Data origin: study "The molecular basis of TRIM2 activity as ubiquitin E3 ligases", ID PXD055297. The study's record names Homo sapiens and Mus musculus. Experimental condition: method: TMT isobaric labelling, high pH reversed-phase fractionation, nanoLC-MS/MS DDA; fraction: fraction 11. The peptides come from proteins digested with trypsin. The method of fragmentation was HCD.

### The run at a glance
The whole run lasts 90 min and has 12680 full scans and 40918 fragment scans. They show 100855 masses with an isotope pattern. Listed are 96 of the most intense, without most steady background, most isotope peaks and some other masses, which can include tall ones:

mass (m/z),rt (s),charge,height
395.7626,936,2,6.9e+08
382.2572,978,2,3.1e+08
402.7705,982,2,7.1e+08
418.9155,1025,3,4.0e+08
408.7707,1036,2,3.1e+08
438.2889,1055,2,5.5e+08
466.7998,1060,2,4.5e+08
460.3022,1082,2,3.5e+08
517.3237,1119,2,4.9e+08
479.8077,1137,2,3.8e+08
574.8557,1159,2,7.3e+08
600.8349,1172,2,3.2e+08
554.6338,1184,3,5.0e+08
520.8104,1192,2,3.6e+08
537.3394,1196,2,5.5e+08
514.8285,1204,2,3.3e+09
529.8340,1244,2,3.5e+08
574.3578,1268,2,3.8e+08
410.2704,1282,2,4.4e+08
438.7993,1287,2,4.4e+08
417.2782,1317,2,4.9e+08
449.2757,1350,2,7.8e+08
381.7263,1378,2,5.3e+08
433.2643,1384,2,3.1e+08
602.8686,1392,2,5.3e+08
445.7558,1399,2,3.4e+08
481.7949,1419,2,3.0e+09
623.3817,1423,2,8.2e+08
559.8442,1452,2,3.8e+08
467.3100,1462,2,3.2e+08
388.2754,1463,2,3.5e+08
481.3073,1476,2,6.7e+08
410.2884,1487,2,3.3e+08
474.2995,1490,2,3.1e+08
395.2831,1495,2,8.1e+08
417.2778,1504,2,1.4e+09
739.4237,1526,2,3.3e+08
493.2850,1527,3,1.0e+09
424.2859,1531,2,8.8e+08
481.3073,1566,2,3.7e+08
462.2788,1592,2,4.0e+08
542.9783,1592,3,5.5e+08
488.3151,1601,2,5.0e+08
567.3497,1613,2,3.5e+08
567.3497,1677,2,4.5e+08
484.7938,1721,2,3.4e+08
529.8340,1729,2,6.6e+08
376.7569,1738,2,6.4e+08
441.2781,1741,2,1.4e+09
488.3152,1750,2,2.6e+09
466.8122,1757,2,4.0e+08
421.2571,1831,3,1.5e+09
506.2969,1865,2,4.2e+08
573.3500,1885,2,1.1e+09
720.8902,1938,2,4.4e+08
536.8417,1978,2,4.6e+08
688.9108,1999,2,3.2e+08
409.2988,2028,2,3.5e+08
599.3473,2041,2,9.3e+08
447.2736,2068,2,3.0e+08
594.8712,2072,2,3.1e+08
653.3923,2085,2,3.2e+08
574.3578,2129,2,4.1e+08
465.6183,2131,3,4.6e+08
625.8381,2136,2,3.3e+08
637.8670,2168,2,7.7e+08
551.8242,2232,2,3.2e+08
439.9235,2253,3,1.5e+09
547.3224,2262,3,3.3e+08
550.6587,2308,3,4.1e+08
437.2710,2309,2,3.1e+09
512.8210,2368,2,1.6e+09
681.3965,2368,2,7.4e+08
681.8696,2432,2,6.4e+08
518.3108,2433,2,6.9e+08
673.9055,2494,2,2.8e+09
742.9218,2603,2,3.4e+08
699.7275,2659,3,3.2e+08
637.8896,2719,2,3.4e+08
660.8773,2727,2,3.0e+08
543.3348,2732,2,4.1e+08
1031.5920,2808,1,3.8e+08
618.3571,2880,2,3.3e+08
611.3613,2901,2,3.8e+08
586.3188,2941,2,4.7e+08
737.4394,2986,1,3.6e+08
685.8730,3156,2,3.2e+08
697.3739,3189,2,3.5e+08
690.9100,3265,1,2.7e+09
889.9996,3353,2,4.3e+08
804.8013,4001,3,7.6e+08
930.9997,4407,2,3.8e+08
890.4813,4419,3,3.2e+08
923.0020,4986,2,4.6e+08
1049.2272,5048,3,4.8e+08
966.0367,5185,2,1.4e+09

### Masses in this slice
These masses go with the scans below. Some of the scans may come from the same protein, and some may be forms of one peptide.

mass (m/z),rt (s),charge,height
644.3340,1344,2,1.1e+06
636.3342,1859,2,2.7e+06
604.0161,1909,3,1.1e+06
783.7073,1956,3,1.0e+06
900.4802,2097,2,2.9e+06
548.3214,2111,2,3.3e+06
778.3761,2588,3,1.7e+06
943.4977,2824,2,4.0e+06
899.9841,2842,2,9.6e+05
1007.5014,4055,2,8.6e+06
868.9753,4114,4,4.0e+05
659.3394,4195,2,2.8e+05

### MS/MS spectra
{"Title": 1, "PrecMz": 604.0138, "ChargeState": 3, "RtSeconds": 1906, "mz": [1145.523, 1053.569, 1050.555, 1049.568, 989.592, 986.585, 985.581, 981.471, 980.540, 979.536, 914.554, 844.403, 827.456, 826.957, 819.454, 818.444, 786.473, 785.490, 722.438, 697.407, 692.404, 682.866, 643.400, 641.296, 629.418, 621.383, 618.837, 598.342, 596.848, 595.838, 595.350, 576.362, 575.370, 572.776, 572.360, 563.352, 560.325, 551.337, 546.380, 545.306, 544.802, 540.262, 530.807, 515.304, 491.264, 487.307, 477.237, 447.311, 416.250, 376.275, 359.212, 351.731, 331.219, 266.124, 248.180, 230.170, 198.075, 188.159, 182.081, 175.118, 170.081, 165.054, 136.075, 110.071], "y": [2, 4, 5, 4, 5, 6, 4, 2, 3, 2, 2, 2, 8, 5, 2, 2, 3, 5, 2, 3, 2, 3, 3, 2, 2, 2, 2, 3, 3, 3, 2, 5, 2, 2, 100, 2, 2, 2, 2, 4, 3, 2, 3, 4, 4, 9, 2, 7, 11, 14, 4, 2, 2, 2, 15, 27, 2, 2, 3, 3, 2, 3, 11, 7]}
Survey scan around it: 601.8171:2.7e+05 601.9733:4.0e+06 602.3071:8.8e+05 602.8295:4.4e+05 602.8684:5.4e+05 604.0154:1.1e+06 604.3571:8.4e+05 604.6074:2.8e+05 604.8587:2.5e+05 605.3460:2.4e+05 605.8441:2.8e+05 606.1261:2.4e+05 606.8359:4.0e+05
Possible identities:
1) (tmt)-K(tmt)EDQEFQAK(tmt) (confidence 90%)
Interpreted peaks:
376.28  y1
447.31  y2
575.37  y3
722.44  y4
979.54  y6
416.25  b3^2
544.80  b5^2
598.34  prec-NH3^3
230.17  tag ion
545.31  b5^2 M+1
980.54  y6 M+1

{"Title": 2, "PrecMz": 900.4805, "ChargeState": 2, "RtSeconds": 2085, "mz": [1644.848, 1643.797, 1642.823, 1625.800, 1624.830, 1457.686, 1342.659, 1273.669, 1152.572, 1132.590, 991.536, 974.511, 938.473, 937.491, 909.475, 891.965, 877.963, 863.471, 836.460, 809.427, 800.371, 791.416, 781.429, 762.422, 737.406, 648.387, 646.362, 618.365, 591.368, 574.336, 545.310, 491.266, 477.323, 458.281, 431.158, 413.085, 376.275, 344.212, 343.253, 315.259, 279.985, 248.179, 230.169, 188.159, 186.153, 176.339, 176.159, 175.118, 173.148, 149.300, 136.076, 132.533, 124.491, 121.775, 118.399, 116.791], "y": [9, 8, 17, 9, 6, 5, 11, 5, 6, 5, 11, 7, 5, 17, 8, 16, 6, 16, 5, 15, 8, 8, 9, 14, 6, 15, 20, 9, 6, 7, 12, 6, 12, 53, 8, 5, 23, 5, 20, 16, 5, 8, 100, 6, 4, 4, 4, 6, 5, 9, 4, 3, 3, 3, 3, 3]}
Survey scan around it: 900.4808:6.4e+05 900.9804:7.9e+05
Possible identities:
1) (tmt)-LDSTYQTNGNTK(tmt) (confidence 99%)
Interpreted peaks:
376.28  y1
477.32  y2
591.37  y3
648.39  y4
762.42  y5
863.47  y6
991.54  y7
1342.66  y10
1457.69  y11
343.25  b1
458.28  b2
545.31  b3
646.36  b4
809.43  b5
937.49  b6
1152.57  b8
574.34  y3-NH3
974.51  y7-NH3
791.42  b5-H2O
315.26  a1
618.37  a4
781.43  a5
891.97  prec-NH3^2
136.08  Imm-Y
230.17  tag ion

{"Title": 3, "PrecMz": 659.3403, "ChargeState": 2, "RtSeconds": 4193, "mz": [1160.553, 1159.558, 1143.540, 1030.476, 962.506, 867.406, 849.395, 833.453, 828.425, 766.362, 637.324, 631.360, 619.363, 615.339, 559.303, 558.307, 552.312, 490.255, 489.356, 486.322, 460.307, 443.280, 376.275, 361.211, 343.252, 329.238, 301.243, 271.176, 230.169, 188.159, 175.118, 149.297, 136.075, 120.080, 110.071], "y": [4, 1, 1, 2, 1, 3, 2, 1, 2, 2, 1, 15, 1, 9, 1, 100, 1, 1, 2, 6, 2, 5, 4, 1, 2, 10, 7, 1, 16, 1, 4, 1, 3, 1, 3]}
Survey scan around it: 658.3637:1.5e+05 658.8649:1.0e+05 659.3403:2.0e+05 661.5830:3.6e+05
Possible identities:
1) (tmt)-MEFETYLR (confidence 90%)
Interpreted peaks:
175.12  y1
552.31  y4
828.43  y6
361.21  b1
490.26  b2
637.32  b3
766.36  b4
867.41  b5
1030.48  b6
1143.54  b7
271.18  y2-NH3
849.40  b5-H2O
120.08  Imm-F
136.08  Imm-Y
230.17  tag ion

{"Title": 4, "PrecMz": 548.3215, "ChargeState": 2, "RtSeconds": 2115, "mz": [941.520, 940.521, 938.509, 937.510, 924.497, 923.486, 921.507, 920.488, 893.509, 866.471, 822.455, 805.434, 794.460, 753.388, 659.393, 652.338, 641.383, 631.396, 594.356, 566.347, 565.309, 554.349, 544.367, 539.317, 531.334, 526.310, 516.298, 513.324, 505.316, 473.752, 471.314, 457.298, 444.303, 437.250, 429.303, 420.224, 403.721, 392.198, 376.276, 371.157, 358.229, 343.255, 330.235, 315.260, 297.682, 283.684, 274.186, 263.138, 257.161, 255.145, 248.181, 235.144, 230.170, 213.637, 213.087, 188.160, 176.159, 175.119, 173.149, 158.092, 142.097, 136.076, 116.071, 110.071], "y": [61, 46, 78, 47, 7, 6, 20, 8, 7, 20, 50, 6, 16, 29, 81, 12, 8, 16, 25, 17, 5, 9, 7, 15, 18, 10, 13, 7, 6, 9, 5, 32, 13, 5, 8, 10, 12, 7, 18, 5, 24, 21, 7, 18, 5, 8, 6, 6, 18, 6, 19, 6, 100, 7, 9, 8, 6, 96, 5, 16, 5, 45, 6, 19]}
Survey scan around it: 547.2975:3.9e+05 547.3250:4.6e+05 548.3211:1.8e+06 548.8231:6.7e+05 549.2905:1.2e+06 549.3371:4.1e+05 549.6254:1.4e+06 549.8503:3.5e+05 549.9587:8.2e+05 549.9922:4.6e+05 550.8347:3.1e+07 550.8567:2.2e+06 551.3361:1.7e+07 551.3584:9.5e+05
Possible identities:
1) (tmt)-LTSQYVR (confidence 99%)
Interpreted peaks:
175.12  y1
274.19  y2
437.25  y3
565.31  y4
652.34  y5
753.39  y6
343.26  b1
444.30  b2
531.33  b3
659.39  b4
822.46  b5
158.09  y1-NH3
257.16  y2-NH3
420.22  y3-NH3
513.32  b3-H2O
641.38  b4-H2O
805.43  b5-NH3
315.26  a1
631.40  a4
794.46  a5
539.32  prec-H2O^2
235.14  internal YV-CO
263.14  internal YV
136.08  Imm-Y
230.17  tag ion

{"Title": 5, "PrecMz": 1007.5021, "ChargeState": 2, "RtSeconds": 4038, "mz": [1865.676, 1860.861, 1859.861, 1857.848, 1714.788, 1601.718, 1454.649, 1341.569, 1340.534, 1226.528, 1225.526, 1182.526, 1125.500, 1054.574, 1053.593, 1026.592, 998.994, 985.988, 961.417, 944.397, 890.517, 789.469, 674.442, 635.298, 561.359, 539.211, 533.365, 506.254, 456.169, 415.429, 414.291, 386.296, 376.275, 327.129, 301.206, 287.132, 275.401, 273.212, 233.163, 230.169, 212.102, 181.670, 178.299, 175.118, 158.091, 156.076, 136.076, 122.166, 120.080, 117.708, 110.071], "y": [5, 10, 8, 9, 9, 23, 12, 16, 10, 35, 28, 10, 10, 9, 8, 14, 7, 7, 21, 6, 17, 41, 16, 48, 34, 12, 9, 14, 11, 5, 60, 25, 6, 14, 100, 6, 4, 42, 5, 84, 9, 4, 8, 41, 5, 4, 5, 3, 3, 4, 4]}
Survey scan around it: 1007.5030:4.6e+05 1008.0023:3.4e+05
Possible identities:
1) (tmt)-AIFLDTYPNDETTER (confidence 99%)
Interpreted peaks:
175.12  y1
506.25  y4
635.30  y5
961.42  y8
1225.53  y10
301.21  b1
414.29  b2
561.36  b3
674.44  b4
789.47  b5
890.52  b6
158.09  y1-NH3
287.13  y2-NH3
944.40  y8-NH3
273.21  a1
386.30  a2
533.37  a3
998.99  prec-NH3^2
212.10  internal PN
327.13  internal PND
456.17  internal PNDE
120.08  Imm-F
136.08  Imm-Y
230.17  tag ion
1226.53  y10 M+1

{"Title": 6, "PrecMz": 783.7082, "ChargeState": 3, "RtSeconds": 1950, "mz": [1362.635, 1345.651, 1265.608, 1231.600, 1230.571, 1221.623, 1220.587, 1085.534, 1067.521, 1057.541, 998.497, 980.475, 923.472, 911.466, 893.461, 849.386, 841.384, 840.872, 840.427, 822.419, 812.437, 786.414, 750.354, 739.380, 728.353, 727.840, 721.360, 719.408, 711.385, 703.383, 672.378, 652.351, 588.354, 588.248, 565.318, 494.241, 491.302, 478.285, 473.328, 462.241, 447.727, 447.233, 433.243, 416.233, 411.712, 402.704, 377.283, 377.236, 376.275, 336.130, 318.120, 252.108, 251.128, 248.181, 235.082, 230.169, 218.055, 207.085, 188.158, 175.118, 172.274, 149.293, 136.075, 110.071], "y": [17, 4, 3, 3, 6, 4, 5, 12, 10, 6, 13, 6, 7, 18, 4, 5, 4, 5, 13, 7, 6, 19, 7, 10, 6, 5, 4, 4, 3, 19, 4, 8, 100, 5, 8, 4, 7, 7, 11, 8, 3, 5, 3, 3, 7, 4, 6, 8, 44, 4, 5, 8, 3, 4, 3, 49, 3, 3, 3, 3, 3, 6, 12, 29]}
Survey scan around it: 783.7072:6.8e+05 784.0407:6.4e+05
Possible identities:
1) (tmt)-FTSSSTASSYNHM(ox)DPDK(tmt) (confidence 99%)
Interpreted peaks:
376.28  y1
491.30  y2
588.35  y3
703.38  y4
494.24  y6^2
849.39  y13^2
377.24  b1
478.29  b2
565.32  b3
652.35  b4
739.38  b5
840.43  b6
911.47  b7
998.50  b8
1085.53  b9
1362.64  b11
750.35  b12^2
786.41  y5-CH4SO
923.47  y6-CH4SO
462.24  y6-CH4SO^2
840.87  y13-NH3^2
822.42  b6-H2O
893.46  b7-H2O
1067.52  b9-H2O
1230.57  b10-H2O
711.39  a5
812.44  a6
1057.54  a9
252.11  internal NH
110.07  Imm-H
136.08  Imm-Y
230.17  tag ion

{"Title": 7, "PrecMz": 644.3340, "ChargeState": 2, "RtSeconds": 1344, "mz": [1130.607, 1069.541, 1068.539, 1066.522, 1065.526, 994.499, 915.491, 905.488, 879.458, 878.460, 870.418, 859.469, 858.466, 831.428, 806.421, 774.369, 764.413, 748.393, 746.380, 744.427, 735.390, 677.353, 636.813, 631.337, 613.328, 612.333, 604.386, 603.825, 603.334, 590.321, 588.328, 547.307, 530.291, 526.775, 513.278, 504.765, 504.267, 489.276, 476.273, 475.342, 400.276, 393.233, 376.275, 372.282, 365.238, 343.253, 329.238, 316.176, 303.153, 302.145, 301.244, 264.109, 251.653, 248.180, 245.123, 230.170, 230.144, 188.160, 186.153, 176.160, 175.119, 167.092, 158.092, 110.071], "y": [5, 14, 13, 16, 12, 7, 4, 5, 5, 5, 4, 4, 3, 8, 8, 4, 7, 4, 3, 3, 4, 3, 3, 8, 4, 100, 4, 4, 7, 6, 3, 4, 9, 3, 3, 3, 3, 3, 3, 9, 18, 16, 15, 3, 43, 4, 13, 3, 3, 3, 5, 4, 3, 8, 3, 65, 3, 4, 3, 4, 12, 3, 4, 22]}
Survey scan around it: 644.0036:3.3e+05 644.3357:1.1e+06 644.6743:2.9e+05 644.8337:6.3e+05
Possible identities:
1) (tmt)-YM(ox)ASTAVGSR (confidence 99%)
Interpreted peaks:
175.12  y1
489.28  y5
590.32  y6
677.35  y7
748.39  y8
393.23  b1
870.42  b6
158.09  y1-NH3
245.12  y2-NH3
302.15  y3-NH3
831.43  y9-CH4SO
476.27  b2-CH4SO
547.31  b3-CH4SO
735.39  b5-CH4SO
806.42  b6-CH4SO
905.49  b7-CH4SO
365.24  a1
612.33  prec-CH4SO^2
230.17  tag ion

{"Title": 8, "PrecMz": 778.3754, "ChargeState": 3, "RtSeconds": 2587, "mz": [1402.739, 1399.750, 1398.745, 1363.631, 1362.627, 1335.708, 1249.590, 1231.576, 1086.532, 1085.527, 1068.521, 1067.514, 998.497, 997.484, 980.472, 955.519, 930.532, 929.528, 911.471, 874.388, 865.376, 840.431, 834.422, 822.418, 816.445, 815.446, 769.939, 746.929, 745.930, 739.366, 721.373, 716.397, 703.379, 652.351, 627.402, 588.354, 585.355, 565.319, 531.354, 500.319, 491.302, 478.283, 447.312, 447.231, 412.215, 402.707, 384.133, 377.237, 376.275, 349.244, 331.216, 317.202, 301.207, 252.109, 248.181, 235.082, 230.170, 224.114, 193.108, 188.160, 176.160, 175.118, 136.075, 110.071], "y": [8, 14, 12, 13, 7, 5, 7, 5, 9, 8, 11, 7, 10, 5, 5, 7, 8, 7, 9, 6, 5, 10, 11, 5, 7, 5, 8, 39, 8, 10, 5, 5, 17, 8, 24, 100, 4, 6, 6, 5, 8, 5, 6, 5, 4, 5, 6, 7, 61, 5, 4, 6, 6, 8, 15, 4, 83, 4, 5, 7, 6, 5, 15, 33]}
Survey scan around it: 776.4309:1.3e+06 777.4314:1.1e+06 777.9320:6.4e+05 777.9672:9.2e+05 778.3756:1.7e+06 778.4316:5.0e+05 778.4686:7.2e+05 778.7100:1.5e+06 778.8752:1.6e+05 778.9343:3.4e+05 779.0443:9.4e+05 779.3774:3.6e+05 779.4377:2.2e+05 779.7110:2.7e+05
Compared with scan 6, this peptide measures about 16.00 Da lighter. The peaks in common include scan 6's b7, b8, b9, b11, y1, y2, y3 and y4.
Possible identities:
1) (tmt)-FTSSSTASSYNHMDPDK(tmt) (confidence 99%)
Interpreted peaks:
376.28  y1
491.30  y2
588.35  y3
703.38  y4
834.42  y5
377.24  b1
478.28  b2
565.32  b3
652.35  b4
840.43  b6
911.47  b7
998.50  b8
1085.53  b9
1362.63  b11
1231.58  y8-NH3
721.37  b5-H2O
822.42  b6-H2O
980.47  b8-H2O
1067.51  b9-H2O
349.24  a1
224.11  internal NH-CO
252.11  internal NH
384.13  internal HMD
110.07  Imm-H
136.08  Imm-Y
230.17  tag ion
1086.53  b9 M+1

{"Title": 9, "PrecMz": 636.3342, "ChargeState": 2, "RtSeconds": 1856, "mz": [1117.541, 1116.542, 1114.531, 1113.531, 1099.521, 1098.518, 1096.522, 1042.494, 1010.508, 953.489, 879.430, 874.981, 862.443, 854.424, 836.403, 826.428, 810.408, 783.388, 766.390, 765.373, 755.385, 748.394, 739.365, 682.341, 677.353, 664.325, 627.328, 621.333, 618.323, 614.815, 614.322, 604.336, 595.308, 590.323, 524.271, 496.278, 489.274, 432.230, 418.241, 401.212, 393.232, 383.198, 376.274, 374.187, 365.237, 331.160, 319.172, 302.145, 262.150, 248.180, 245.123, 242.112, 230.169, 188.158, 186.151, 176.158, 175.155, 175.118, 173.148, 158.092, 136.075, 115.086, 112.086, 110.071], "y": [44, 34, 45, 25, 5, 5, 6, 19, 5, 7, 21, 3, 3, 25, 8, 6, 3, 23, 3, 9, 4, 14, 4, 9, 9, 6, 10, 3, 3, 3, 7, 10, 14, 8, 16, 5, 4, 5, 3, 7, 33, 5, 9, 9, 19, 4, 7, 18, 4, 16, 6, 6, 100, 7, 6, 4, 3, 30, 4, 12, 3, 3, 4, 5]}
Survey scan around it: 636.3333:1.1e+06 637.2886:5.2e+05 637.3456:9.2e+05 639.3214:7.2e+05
Compared with scan 7, the neutral mass is about 16.00 Da lighter. The peaks in common include scan 7's b1, y1, y5, y6, y7 and y8. Moved by the same mass: that scan's b6 to 854.42.
Possible identities:
1) (tmt)-YMASTAVGSR (confidence 99%)
Interpreted peaks:
175.12  y1
262.15  y2
319.17  y3
418.24  y4
489.27  y5
590.32  y6
677.35  y7
748.39  y8
879.43  y9
393.23  b1
524.27  b2
595.31  b3
682.34  b4
783.39  b5
854.42  b6
953.49  b7
1010.51  b8
158.09  y1-NH3
245.12  y2-NH3
302.15  y3-NH3
401.21  y4-NH3
664.33  b4-H2O
765.37  b5-H2O
365.24  a1
496.28  a2
826.43  a6
627.33  prec-H2O^2
331.16  internal ASTA
112.09  Imm-R-NH3
136.08  Imm-Y
230.17  tag ion

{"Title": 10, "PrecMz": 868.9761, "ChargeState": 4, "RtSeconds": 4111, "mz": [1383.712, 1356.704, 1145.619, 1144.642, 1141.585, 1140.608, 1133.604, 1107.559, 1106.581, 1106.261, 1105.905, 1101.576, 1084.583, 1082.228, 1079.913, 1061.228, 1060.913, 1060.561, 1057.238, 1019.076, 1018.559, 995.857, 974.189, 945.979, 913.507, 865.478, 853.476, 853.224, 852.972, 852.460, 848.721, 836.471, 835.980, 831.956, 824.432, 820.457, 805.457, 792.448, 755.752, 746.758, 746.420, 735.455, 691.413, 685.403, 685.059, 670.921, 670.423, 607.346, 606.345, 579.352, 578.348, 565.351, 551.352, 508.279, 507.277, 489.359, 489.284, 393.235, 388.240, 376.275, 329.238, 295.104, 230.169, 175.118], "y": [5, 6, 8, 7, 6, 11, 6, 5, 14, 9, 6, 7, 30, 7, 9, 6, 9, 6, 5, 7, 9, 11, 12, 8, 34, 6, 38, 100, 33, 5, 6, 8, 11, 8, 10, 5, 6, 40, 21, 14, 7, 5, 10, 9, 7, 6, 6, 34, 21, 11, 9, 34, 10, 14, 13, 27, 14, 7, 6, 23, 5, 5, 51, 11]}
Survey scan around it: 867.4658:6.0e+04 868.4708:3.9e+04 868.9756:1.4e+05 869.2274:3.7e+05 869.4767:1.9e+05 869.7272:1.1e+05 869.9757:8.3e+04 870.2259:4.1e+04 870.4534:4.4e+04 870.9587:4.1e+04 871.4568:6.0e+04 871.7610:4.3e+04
Possible identities:
1) (tmt)-GTTPVSK(tmt)PLEDIEARPDM(ox)QLESDLK(tmt) (confidence 99%)
Interpreted peaks:
376.28  y1
489.36  y2
691.41  y4
820.46  y5
824.43  y12^2
388.24  b2
489.28  b3
685.40  b5
565.35  b7^2
670.42  b9^2
792.45  b11^2
913.51  b13^2
685.06  b15^3
755.75  b17^3
1144.64  y8-CH4SO
1018.56  b15-NH3^2
852.97  prec-CH4SO^4
230.17  tag ion
670.92  b9^2 M+1
853.22  prec-CH4SO^4 M+1
853.48  prec-CH4SO^4 M+2

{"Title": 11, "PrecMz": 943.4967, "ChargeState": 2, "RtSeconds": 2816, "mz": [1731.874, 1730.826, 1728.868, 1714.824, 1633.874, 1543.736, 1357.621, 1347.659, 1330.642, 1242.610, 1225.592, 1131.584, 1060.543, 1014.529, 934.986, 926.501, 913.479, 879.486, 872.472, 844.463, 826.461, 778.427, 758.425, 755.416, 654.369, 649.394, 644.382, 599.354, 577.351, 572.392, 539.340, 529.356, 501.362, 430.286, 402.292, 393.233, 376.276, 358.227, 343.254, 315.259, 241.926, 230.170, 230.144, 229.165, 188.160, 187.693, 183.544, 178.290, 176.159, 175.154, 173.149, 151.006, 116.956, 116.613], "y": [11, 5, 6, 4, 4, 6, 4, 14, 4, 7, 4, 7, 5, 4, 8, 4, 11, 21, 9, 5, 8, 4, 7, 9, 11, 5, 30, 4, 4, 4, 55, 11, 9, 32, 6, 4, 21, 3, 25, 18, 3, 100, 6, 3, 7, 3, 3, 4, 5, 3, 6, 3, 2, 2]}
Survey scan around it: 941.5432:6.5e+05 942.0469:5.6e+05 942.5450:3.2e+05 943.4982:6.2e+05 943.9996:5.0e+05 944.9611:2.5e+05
Possible identities:
1) (tmt)-LSVDNNTSATDYK(tmt) (confidence 99%)
Interpreted peaks:
376.28  y1
539.34  y2
654.37  y3
755.42  y4
826.46  y5
913.48  y6
1014.53  y7
1242.61  y9
1357.62  y10
1543.74  y12
343.25  b1
430.29  b2
529.36  b3
644.38  b4
758.43  b5
872.47  b6
1060.54  b8
1131.58  b9
1347.66  b11
1225.59  y9-NH3
1330.64  b11-NH3
315.26  a1
402.29  a2
501.36  a3
934.99  prec-NH3^2
230.17  tag ion

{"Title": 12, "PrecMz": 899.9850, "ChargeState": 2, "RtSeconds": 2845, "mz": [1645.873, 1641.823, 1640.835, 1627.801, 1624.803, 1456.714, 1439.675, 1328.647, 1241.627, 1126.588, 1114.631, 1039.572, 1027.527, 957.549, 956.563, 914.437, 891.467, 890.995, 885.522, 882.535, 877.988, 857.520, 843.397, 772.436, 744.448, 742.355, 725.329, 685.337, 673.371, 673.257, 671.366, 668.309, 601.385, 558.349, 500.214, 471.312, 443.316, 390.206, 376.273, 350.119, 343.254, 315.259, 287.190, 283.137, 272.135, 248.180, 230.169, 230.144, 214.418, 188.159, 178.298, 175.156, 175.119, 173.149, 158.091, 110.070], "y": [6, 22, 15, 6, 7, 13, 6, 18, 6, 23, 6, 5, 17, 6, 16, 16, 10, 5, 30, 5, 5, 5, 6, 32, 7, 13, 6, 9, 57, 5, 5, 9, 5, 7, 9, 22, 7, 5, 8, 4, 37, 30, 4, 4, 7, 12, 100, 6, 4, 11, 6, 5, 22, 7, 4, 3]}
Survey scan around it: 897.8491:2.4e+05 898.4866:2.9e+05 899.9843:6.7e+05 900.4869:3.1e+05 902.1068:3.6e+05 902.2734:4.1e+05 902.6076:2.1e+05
Possible identities:
1) (tmt)-LQSDVLATGPANNNR (confidence 99%)
Interpreted peaks:
175.12  y1
685.34  y6
742.36  y7
843.40  y8
914.44  y9
1027.53  y10
1126.59  y11
1241.63  y12
1328.65  y13
1456.71  y14
343.25  b1
471.31  b2
558.35  b3
673.37  b4
772.44  b5
885.52  b6
956.56  b7
1114.63  b9
158.09  y1-NH3
272.14  y2-NH3
500.21  y4-NH3
668.31  y6-NH3
725.33  y7-NH3
1439.68  y14-NH3
315.26  a1
443.32  a2
744.45  a5
891.47  prec-NH3^2
230.17  tag ion

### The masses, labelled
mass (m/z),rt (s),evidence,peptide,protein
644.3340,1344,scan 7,(tmt)-YM(ox)ASTAVGSR,Svil
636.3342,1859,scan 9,(tmt)-YMASTAVGSR,Svil
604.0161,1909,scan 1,(tmt)-K(tmt)EDQEFQAK(tmt),Xpc
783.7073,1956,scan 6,(tmt)-FTSSSTASSYNHM(ox)DPDK(tmt),Tor1aip1
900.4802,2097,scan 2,(tmt)-LDSTYQTNGNTK(tmt),Tor1aip1
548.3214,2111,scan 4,(tmt)-LTSQYVR,Lman2
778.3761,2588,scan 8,(tmt)-FTSSSTASSYNHMDPDK(tmt),Tor1aip1
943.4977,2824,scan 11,(tmt)-LSVDNNTSATDYK(tmt),Svil
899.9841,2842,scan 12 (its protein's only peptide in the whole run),(tmt)-LQSDVLATGPANNNR,Dennd5b (rests on one peptide)
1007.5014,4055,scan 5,(tmt)-AIFLDTYPNDETTER,Lman2
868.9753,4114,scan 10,(tmt)-GTTPVSK(tmt)PLEDIEARPDM(ox)QLESDLK(tmt),Svil
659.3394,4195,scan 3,(tmt)-MEFETYLR,Xpc

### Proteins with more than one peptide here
- Scans 1 and 3: 2 peptides of DNA repair protein complementing XP-C cells homolog (Xpc, P51612). These scans cover residues 180-187 and 613-621 of its 930 residues.
- Scans 2, 6 and 8: 2 peptides of Torsin-1A-interacting protein 1 (Tor1aip1, Q921T2). These scans cover residues 204-215 and 552-568 of its 595 residues.
- Scans 4 and 5: 2 peptides of Vesicular integral-membrane protein VIP36 (Lman2, Q9DBH5). These scans cover residues 85-91 and 160-174 of its 358 residues.
- Scans 7, 9, 10 and 11: 3 peptides of Supervillin (Svil, Q8K4L3). These scans cover residues 856-868, 1198-1222 and 1743-1752 of its 2170 residues.